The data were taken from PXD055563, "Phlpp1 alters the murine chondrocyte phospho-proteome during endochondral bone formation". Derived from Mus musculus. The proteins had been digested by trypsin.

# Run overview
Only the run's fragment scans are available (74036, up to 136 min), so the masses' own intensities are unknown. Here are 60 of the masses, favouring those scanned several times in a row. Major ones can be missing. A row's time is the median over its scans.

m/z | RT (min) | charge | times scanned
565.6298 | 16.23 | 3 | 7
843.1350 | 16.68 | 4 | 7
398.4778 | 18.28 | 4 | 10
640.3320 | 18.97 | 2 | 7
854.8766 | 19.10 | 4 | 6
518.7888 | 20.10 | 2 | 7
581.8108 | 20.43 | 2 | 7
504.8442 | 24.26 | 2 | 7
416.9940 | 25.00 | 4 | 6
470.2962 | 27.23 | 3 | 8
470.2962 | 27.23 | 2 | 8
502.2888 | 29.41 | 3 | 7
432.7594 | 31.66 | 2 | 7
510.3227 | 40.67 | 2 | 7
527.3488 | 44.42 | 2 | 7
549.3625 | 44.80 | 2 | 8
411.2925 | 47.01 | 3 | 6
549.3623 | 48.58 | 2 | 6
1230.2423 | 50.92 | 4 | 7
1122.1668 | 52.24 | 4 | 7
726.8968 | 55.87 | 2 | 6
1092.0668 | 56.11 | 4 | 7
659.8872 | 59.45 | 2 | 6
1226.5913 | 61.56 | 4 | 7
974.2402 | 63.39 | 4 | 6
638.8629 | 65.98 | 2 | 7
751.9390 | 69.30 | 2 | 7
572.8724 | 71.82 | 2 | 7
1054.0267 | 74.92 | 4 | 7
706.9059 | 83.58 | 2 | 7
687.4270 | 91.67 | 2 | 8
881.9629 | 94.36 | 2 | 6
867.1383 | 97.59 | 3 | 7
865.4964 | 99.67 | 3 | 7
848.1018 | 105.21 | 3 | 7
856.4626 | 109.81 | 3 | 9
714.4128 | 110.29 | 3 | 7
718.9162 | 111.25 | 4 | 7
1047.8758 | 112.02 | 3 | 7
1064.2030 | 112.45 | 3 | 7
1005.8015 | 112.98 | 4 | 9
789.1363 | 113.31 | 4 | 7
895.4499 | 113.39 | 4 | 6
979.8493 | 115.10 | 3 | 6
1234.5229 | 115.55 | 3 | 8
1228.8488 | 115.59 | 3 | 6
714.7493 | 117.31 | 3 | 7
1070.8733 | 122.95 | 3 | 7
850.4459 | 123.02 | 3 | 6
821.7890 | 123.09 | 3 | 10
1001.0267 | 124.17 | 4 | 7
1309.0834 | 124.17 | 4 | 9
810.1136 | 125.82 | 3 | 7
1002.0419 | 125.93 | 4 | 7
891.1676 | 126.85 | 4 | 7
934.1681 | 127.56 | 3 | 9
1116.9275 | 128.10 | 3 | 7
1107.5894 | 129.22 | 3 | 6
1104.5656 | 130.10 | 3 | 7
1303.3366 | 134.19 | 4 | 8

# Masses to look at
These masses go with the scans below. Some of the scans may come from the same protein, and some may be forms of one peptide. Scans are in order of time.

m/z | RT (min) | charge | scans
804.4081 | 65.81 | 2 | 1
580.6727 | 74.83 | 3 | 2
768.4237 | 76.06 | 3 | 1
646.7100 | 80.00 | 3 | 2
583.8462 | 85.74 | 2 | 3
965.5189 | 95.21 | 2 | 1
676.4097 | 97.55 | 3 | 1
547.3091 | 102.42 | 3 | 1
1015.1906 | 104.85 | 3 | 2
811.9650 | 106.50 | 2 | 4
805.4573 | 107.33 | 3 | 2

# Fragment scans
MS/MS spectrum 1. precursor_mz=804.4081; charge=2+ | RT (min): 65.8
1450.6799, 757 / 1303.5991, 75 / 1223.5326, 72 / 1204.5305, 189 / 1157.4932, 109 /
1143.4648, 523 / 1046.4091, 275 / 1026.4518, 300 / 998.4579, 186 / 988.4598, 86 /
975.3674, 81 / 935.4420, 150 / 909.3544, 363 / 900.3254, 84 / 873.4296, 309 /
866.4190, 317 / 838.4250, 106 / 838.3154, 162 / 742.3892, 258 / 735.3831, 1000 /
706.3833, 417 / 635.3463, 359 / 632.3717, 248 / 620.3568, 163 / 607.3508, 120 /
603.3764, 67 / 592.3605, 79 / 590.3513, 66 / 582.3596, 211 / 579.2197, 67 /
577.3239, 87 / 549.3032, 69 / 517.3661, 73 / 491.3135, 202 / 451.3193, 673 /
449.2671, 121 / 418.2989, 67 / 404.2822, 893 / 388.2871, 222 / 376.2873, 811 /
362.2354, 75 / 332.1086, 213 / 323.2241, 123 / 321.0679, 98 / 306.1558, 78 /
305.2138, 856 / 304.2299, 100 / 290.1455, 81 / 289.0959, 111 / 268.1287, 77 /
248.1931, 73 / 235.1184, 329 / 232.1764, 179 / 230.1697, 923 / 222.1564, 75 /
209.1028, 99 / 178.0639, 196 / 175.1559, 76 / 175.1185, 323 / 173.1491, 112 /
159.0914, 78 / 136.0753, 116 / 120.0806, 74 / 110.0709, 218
Annotation: 451.3193 y1 +K[TMTpro] | 582.3596 y2 +M | 742.3892 y3 +C[Carbamidomethyl] | 873.4296 y4 +M | 988.4598 y5 +D | 1204.5305 y7 +SE | 404.2822 b1 +[TMTpro]-V | 491.3135 b2 +S | 620.3568 b3 +E | 735.3831 b4 +D | 866.4190 b5 +M | 1026.4518 b6 +C[Carbamidomethyl] | 1157.4932 b7 +M | 376.2873 a1 | 592.3605 a3 | 838.4250 a5 | 998.4579 a6 | 332.1086 SED internal | 305.2138 cleaved tag
Top candidate: [TMTpro]-VSEDMC[Carbamidomethyl]MK[TMTpro] - 99%
Likely co-fragmented peptide: [TMTpro]-GSWAC[Carbamidomethyl]C[Carbamidomethyl]QLPHAVC[Carbamidomethyl]C[Carbamidomethyl]EDR, 3+, precursor 804.02. Ions: 175.1185 y1 | 290.1455 y2 | 449.2671 b2 | 579.2197 y4 | 635.3463 b3 | 706.3833 b4 | 838.3154 y6 | 909.3544 y7 | 1046.4091 y8 | 1143.4648 y9

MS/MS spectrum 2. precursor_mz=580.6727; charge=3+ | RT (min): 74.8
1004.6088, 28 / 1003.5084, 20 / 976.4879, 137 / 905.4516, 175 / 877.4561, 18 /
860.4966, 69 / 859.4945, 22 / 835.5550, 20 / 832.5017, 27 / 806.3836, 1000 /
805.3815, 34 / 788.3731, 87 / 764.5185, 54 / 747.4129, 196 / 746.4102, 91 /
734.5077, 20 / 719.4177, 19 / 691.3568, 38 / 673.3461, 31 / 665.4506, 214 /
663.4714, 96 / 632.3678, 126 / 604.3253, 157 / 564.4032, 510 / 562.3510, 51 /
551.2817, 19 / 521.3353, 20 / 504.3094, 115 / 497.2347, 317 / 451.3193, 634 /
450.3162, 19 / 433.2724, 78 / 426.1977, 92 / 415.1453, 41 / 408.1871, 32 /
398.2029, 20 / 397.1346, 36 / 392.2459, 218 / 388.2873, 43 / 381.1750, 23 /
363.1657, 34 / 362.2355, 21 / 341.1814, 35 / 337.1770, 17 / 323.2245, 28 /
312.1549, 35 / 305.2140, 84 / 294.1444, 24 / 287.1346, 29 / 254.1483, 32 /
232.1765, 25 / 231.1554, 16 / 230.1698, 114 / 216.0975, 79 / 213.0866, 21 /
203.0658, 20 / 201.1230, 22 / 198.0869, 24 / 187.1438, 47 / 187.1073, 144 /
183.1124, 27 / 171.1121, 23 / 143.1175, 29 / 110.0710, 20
Annotation: 451.3193 y1 +K[TMTpro] | 564.4032 y2 +L | 665.4506 y3 +T | 764.5185 y4 +V | 835.5550 y5 +A | 392.2459 b1 +[TMTpro]-S | 604.3253 b3 +PD | 691.3568 b4 +S | 806.3836 b5 +D | 905.4516 b6 +V | 976.4879 b7 +A | 673.3461 b4-H2O | 788.3731 b5-H2O | 877.4561 a6 | 143.1175 VA-CO internal | 171.1121 VA internal | 183.1124 VT-H2O internal | 201.1230 VT internal | 203.0658 DS internal | 213.0866 PD internal | 415.1453 PDSD internal | 305.2140 cleaved tag
Top candidate: [TMTpro]-SPDSDVAVTLK[TMTpro] - 99%

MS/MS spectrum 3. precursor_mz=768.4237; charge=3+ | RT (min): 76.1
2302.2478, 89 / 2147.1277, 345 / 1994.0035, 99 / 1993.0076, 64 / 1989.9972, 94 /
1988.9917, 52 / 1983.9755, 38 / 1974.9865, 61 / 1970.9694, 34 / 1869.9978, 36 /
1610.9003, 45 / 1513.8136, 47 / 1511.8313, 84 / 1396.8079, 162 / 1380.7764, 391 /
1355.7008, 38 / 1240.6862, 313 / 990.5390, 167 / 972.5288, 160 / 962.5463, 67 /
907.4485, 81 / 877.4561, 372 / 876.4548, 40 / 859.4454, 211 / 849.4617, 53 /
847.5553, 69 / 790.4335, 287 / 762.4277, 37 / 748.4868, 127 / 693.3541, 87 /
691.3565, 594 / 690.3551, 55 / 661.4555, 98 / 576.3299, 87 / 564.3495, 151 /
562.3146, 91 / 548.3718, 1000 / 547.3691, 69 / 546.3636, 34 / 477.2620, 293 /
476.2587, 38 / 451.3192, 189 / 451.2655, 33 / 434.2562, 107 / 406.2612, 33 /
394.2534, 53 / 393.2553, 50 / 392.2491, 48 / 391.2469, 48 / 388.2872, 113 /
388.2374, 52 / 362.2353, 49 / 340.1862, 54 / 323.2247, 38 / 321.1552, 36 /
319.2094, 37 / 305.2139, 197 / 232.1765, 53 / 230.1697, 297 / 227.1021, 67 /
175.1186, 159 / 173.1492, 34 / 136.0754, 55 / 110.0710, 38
Annotation: 175.1186 y1 +R | 451.2655 y3 +LY | 564.3495 y4 +L | 1396.8079 y9 | 1511.8313 y10 +D | 1869.9978 y13 +QMV | 434.2562 b1 +[TMTpro]-E | 562.3146 b2 +Q | 693.3541 b3 +M | 907.4485 b5 +VD | 1513.8136 b8 +SSK[TMTpro] | 321.1552 y2-NH3 | 406.2612 a1 | 136.0754 Imm-Y | 305.2139 cleaved tag
Top candidate: [TMTpro]-EQMVDSSK[TMTpro]PELLYR - 99%

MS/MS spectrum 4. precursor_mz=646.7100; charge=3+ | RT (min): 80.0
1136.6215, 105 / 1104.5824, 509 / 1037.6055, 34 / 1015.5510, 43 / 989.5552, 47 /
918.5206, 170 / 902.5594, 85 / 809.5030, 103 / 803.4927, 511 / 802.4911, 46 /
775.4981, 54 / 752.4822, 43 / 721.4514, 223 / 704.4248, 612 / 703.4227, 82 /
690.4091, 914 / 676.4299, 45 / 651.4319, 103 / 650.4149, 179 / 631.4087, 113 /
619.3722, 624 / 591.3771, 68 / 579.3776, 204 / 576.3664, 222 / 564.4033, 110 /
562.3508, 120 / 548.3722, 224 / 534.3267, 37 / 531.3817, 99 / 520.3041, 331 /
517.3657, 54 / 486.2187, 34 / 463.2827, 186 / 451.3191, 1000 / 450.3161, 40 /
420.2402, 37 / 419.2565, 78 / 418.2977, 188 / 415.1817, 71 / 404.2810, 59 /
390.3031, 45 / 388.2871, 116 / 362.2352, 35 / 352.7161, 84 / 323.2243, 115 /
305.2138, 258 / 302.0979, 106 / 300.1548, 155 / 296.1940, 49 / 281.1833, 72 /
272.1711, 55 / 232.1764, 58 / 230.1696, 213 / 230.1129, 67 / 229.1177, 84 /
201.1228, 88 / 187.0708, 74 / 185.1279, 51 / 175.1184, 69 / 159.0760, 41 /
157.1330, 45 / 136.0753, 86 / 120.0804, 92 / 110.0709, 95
Annotation: 451.3191 y1 +K[TMTpro] | 579.3776 y2 +Q | 650.4149 y3 +A | 721.4514 y4 +A | 419.2565 b1 +[TMTpro]-N | 520.3041 b2 +T | 619.3722 b3 +V | 690.4091 b4 +A | 803.4927 b5 +L | 918.5206 b6 +D | 989.5552 b7 +A | 1104.5824 b8 +D | 562.3508 y2-NH3 | 704.4248 y4-NH3 | 352.7161 y4-NH3++ | 591.3771 a3 | 775.4981 a5 | 157.1330 AL-CO internal | 159.0760 DA-CO internal | 185.1279 AL internal | 187.0708 DA internal | 201.1228 TV internal | 229.1177 LD internal | 300.1548 ALD internal | 302.0979 DAD internal | 415.1817 LDAD internal | 305.2138 cleaved tag
Top candidate: [TMTpro]-NTVALDADIAAQK[TMTpro] - 99%
Likely co-fragmented peptide: [TMTpro]-GTIQVVTQGTSLK[TMTpro], 3+, precursor 647.39. Ions: 463.2827 b2 | 564.4033 y2 | 576.3664 b3 | 651.4319 y3 | 752.4822 y4 | 809.5030 y5 | 902.5594 b6

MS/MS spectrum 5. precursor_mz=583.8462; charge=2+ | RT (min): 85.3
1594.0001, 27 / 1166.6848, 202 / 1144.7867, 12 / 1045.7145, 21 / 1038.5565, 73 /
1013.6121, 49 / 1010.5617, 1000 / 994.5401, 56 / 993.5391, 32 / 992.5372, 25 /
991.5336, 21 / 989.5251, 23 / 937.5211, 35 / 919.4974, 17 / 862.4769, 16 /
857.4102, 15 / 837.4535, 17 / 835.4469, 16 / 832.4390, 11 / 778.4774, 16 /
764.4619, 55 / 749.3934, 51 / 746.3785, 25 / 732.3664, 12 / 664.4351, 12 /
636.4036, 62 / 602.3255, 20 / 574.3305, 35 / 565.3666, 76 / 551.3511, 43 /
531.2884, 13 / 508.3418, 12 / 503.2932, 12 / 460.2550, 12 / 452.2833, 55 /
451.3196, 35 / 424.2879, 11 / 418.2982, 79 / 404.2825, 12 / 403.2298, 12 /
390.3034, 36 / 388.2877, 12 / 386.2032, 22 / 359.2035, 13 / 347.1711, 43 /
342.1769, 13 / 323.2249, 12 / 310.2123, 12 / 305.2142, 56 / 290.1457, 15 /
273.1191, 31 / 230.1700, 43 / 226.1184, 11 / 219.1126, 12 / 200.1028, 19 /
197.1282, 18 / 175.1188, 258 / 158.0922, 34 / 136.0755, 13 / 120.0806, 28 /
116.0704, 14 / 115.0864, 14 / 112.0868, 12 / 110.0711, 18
Annotation: 175.1188 y1 +R | 290.1457 y2 +D | 403.2298 y3 +L | 531.2884 y4 +Q | 602.3255 y5 +A | 749.3934 y6 +F | 418.2982 b1 +[TMTpro]-I | 565.3666 b2 +F | 636.4036 b3 +A | 764.4619 b4 +Q | 158.0922 y1-NH3 | 273.1191 y2-NH3 | 386.2032 y3-NH3 | 732.3664 y6-NH3 | 390.3034 a1 | 1166.6848 parent | 347.1711 FAQ internal | 460.2550 FAQL internal | 112.0868 Imm-R-NH3 | 120.0806 Imm-F | 305.2142 cleaved tag
Top candidate: [TMTpro]-IFAQLDR - 99%

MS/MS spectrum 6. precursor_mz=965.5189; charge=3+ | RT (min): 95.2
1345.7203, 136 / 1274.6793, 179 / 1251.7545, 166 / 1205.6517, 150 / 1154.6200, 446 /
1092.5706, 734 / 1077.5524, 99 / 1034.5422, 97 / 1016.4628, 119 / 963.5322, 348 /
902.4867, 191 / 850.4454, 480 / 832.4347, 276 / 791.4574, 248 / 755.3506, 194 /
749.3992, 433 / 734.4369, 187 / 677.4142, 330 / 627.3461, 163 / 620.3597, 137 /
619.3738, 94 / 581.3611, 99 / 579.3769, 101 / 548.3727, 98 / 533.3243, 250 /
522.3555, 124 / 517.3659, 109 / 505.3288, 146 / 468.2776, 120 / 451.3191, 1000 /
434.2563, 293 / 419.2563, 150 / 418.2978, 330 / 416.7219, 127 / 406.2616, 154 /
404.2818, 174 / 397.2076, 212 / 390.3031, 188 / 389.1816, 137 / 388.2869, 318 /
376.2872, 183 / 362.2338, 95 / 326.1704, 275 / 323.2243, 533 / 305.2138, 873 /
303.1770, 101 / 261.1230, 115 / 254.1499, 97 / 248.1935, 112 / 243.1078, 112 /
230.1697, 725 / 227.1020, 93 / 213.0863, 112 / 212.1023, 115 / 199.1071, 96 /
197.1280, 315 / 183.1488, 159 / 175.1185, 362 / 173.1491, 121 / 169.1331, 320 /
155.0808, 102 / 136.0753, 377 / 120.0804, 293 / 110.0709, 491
Annotation: 451.3191 y1 +K[TMTpro] | 677.4142 y3 +PE | 734.4369 y4 +G | 791.4574 y5 +G | 1034.5422 y7 +DQ | 434.2563 b1 +[TMTpro]-E | 533.3243 b2 +V | 620.3597 b3 +S | 749.3992 b4 +E | 850.4454 b5 +T | 963.5322 b6 +L | 1092.5706 b7 +E | 1205.6517 b8 +I | 902.4867 y6-NH3 | 832.4347 b5-H2O | 1274.6793 b9-H2O | 1345.7203 b10-H2O | 406.2616 a1 | 505.3288 a2 | 212.1023 GGP internal | 243.1078 QGG internal | 326.1704 PVE internal | 397.2076 APVE internal | 305.2138 cleaved tag
Top candidate: [TMTpro]-EVSETLEISAPVEAVDQGGPEK[TMTpro] isolated at M+2 - 99%

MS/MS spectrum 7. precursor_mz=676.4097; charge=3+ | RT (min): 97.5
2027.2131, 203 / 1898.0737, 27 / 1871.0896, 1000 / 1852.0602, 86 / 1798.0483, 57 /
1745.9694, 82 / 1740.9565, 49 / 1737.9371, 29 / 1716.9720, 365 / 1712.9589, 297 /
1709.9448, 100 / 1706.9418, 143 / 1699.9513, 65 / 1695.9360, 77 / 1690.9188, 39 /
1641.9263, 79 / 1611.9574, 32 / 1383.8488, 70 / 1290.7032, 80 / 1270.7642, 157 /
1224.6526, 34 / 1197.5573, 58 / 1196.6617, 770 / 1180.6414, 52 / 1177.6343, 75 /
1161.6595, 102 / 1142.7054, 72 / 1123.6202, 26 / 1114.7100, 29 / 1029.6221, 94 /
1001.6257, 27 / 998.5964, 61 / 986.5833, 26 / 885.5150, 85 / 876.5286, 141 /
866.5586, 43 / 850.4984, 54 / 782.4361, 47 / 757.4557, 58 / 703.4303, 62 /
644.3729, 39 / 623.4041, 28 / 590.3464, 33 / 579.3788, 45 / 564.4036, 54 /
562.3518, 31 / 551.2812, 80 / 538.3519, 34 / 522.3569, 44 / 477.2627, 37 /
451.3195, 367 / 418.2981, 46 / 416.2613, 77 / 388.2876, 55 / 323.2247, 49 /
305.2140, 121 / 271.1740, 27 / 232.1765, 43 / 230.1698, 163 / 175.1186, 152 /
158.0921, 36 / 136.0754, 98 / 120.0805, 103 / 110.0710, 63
Annotation: 175.1186 y1 +R | 416.2613 y3 +QL | 644.3729 y5 +VE | 757.4557 y6 +L | 885.5150 y7 +Q | 998.5964 y8 +I | 1161.6595 y9 +Y | 1290.7032 y10 +E | 866.5586 b2 +[TMTpro]-K[TMTpro]E | 1029.6221 b3 +Y | 1142.7054 b4 +I | 1270.7642 b5 +Q | 1383.8488 b6 +L | 1611.9574 b8 +VE | 158.0921 y1-NH3 | 271.1740 y2-NH3 | 1001.6257 a3 | 1114.7100 a4 | 2027.2131 parent | 136.0754 Imm-Y | 305.2140 cleaved tag
Top candidate: [TMTpro]-K[TMTpro]EYIQLVEQLR - 99%
Likely co-fragmented peptide: [TMTpro]-GDLLFLTNR, 2+, precursor 676.90. Ions: 477.2627 b2 | 590.3464 b3 | 703.4303 b4 | 850.4984 b5 | 876.5286 y7

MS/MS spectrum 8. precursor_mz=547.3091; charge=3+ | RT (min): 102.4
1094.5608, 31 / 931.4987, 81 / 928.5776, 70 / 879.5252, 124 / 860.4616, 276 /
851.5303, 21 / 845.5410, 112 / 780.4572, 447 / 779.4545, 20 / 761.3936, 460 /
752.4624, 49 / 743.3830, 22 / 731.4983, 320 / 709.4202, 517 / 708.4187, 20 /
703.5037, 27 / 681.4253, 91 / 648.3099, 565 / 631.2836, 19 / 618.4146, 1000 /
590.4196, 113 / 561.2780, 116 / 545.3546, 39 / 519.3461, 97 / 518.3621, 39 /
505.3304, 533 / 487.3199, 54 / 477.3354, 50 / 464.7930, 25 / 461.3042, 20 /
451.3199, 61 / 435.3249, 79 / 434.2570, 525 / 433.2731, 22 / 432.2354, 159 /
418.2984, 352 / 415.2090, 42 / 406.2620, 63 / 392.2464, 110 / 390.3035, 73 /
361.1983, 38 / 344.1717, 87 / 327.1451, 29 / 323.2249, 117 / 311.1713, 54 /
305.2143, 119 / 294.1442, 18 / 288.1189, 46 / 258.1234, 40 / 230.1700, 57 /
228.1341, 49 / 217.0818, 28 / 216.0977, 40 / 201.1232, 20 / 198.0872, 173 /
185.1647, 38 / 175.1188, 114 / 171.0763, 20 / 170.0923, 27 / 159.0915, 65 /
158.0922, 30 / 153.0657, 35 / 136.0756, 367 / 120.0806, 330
Annotation: 175.1188 y1 +R | 361.1983 y2 +W | 432.2354 y3 +A | 561.2780 y4 +E | 648.3099 y5 +S | 761.3936 y6 +I | 860.4616 y7 +V | 931.4987 y8 +A | 311.1713 y8+++ | 1094.5608 y9 +Y | 418.2984 b1 +[TMTpro]-L | 709.4202 b3 +QY | 780.4572 b4 +A | 879.5252 b5 +V | 158.0922 y1-NH3 | 344.1717 y2-NH3 | 415.2090 y3-NH3 | 631.2836 y5-NH3 | 743.3830 y6-H2O | 390.3035 a1 | 518.3621 a2 | 681.4253 a3 | 752.4624 a4 | 851.5303 a5 | 201.1232 IS internal | 217.0818 SE internal | 258.1234 AW internal | 288.1189 SEA internal | 136.0756 Imm-Y | 159.0915 Imm-W | 305.2143 cleaved tag
Top candidate: [TMTpro]-LQYAVISEAWR - 99%

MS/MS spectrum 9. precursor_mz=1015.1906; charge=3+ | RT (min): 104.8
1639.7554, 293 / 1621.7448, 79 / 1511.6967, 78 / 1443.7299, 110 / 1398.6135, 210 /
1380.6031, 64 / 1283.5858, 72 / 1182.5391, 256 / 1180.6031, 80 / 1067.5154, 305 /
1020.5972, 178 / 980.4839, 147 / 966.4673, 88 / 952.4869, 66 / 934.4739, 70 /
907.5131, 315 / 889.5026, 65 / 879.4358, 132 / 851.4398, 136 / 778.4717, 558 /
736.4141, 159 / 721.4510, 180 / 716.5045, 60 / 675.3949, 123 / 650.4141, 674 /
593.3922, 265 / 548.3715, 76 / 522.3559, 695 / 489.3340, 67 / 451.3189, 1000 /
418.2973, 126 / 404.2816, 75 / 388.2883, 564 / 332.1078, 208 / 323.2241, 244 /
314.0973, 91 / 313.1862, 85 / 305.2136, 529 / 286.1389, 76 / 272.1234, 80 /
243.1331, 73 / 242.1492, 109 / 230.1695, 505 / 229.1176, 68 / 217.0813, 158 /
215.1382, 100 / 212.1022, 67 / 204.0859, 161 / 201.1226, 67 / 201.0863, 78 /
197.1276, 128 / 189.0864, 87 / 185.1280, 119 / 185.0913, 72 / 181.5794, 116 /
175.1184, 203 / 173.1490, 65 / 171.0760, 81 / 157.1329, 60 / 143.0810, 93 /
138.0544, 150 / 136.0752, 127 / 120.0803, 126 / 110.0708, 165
Annotation: 451.3189 y1 +K[TMTpro] | 522.3559 y2 +A | 593.3922 y3 +A | 650.4141 y4 +G | 721.4510 y5 +A | 778.4717 y6 +G | 907.5131 y7 +E | 1020.5972 y8 +I | 217.0813 b2 +SE | 332.1078 b3 +D | 952.4869 b6 +STK[TMTpro] | 1067.5154 b7 +D | 1182.5391 b8 +D | 1283.5858 b9 +T | 1398.6135 b10 +D | 1511.6967 b11 +L | 1639.7554 b13 +GA | 889.5026 y7-H2O | 314.0973 b3-H2O | 934.4739 b6-H2O | 1380.6031 b10-H2O | 1621.7448 b13-H2O | 189.0864 a2 | 143.0810 AA internal | 157.1329 AL-CO internal | 185.1280 AL internal | 201.0863 AE internal | 201.1226 DL-CO internal | 215.1382 EI-CO internal | 229.1176 DL internal | 242.1492 LGA internal | 243.1331 EI internal | 272.1234 AAE internal | 286.1389 DLG internal | 313.1862 GALA internal | 736.4141 DSTK[TMTpro] internal | 305.2136 cleaved tag
Top candidate: SEDSTK[TMTpro]DDTDLGALAAEIEGAGAAK[TMTpro] - 99%

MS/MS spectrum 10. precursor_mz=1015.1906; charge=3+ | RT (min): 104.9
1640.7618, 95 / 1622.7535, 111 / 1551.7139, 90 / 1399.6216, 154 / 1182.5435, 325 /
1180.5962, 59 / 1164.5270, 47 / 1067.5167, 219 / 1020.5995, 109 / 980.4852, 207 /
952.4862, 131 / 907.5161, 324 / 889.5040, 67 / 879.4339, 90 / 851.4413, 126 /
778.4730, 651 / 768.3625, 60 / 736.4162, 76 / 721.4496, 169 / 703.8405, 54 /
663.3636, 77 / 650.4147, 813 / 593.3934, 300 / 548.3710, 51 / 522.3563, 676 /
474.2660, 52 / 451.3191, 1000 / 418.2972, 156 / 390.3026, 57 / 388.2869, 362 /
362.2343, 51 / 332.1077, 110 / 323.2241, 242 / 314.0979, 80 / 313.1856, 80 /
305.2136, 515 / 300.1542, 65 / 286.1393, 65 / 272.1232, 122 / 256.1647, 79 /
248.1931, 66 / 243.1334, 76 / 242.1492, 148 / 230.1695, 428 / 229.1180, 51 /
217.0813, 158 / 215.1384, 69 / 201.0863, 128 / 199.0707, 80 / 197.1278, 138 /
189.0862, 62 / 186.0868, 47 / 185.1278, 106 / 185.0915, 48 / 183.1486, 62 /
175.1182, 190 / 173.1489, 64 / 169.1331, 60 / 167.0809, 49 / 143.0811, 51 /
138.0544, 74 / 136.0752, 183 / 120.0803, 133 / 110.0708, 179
Same precursor as scan 9 and at about the same time. Shared peaks include that scan's y1, y2, y3, y4, y5, y6, y7 and y8.
Annotation: 451.3191 y1 +K[TMTpro] | 522.3563 y2 +A | 593.3934 y3 +A | 650.4147 y4 +G | 721.4496 y5 +A | 778.4730 y6 +G | 907.5161 y7 +E | 1020.5995 y8 +I | 217.0813 b2 +SE | 332.1077 b3 +D | 952.4862 b6 +STK[TMTpro] | 1067.5167 b7 +D | 1182.5435 b8 +D | 889.5040 y7-H2O | 199.0707 b2-H2O | 314.0979 b3-H2O | 1164.5270 b8-H2O | 189.0862 a2 | 143.0811 AA internal | 185.1278 AL internal | 186.0868 GAG internal | 201.0863 AE internal | 215.1384 EI-CO internal | 229.1180 DL internal | 242.1492 LGA internal | 243.1334 EI internal | 256.1647 ALA internal | 272.1232 AAE internal | 286.1393 DLG internal | 300.1542 IEG internal | 313.1856 GALA internal | 663.3636 K[TMTpro]DD internal | 736.4162 DSTK[TMTpro] internal | 305.2136 cleaved tag
Top candidate: SEDSTK[TMTpro]DDTDLGALAAEIEGAGAAK[TMTpro] - 99%

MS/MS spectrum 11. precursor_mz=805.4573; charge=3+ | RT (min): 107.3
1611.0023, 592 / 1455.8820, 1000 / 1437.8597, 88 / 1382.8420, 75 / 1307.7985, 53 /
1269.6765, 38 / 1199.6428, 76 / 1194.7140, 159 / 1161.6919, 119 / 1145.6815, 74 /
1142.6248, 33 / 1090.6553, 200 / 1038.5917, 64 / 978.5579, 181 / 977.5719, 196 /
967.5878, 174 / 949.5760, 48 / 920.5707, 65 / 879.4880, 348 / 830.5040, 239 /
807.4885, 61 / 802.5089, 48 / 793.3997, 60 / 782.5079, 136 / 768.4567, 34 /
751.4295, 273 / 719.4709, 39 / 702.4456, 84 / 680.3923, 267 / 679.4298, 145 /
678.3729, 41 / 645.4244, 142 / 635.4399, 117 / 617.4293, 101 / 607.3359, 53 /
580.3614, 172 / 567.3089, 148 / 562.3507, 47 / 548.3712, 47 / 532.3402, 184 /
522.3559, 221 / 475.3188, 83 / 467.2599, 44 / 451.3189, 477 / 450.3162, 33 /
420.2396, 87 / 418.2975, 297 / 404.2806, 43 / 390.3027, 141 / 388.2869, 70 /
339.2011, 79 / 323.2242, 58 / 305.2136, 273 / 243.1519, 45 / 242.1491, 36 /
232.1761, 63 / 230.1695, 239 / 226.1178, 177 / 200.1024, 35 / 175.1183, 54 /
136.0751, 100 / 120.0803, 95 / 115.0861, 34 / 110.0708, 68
Annotation: 451.3189 y1 +K[TMTpro] | 580.3614 y2 +E | 679.4298 y3 +V | 807.4885 y4 +Q | 920.5707 y5 +L | 1145.6815 y7 +PQ | 420.2396 b1 +[TMTpro]-D | 567.3089 b2 +F | 680.3923 b3 +L | 751.4295 b4 +A | 879.4880 b5 +Q | 978.5579 b6 +V | 1269.6765 b9 +YGA | 562.3507 y2-H2O | 226.1178 GAP internal | 339.2011 PQL internal | 467.2599 PQLQ internal | 120.0803 Imm-F | 136.0751 Imm-Y | 305.2136 cleaved tag
Top candidate: [TMTpro]-DFLAQVYGAPQLQVEK[TMTpro] - 99%

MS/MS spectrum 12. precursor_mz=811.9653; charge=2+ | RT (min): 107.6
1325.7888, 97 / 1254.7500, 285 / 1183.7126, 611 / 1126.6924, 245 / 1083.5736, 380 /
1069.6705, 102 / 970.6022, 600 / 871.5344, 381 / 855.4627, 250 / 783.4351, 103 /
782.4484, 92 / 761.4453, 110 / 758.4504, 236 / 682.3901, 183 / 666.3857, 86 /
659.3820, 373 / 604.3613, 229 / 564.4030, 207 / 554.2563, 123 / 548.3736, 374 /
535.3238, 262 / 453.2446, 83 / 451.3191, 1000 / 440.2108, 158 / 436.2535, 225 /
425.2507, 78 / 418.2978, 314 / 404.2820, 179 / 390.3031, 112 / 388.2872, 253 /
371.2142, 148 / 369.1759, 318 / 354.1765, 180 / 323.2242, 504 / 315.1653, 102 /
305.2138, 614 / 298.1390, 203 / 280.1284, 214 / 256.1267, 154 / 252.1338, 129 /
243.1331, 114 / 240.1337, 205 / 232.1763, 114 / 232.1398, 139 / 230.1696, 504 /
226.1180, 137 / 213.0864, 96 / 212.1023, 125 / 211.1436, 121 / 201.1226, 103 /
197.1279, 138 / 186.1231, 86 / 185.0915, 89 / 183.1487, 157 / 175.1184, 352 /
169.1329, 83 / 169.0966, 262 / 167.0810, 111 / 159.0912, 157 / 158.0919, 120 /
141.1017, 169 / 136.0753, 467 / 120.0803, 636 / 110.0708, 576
Annotation: 175.1184 y1 +R | 232.1398 y2 +G | 659.3820 y7 | 758.4504 y8 +V | 871.5344 y9 +I | 970.6022 y10 +V | 1069.6705 y11 +V | 1126.6924 y12 +G | 1183.7126 y13 +G | 1254.7500 y14 +A | 1325.7888 y15 +A | 298.1390 b3 +[Acetyl]-ASP | 369.1759 b4 +A | 440.2108 b5 +A | 554.2563 b7 +GG | 158.0919 y1-NH3 | 280.1284 b3-H2O | 240.1337 PAA internal | 256.1267 SPA internal | 315.1653 GSGL internal | 354.1765 PAAGG internal | 453.2446 PAAGGV internal
Top candidate: [Acetyl]-ASPAAGGVVIVGSGLIGR - 99%

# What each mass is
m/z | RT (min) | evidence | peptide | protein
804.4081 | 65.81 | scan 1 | [TMTpro]-VSEDMC[Carbamidomethyl]MK[TMTpro] | Cryl1
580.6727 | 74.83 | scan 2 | [TMTpro]-SPDSDVAVTLK[TMTpro] | Eif5b
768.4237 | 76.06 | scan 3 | [TMTpro]-EQMVDSSK[TMTpro]PELLYR | Mgat1
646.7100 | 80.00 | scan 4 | [TMTpro]-NTVALDADIAAQK[TMTpro] | Vldlr
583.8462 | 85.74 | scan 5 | [TMTpro]-IFAQLDR | Cryl1
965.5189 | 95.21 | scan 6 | [TMTpro]-EVSETLEISAPVEAVDQGGPEK[TMTpro] isolated at M+2 | Eif5b
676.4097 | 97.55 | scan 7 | [TMTpro]-K[TMTpro]EYIQLVEQLR | Vldlr
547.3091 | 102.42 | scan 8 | [TMTpro]-LQYAVISEAWR | Cryl1
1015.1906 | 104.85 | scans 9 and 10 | SEDSTK[TMTpro]DDTDLGALAAEIEGAGAAK[TMTpro] | Eif5b
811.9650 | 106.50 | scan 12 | [Acetyl]-ASPAAGGVVIVGSGLIGR | Cryl1
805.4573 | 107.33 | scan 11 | [TMTpro]-DFLAQVYGAPQLQVEK[TMTpro] | Mgat1

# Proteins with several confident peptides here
- Scans 1, 5, 8 and 12: 4 peptides of Lambda-crystallin homolog (Cryl1, Q99KP3). These scans cover residues 2-19, 105-111, 198-208 and 280-287 of its 319 residues.
- Scans 2, 6, 9 and 10: 3 peptides of Eukaryotic translation initiation factor 5B (Eif5b, Q05D44). These scans cover residues 9-33, 461-482 and 763-773 of its 1216 residues.
- Scans 3 and 11: 2 peptides of Alpha-1,3-mannosyl-glycoprotein 2-beta-N-acetylglucosaminyltransferase (Mgat1, P27808). These scans cover residues 249-262 and 359-374 of its 447 residues.
- Scans 4 and 7: 2 peptides of Very low-density lipoprotein receptor (Vldlr, P98156). These scans cover residues 459-482 of its 873 residues.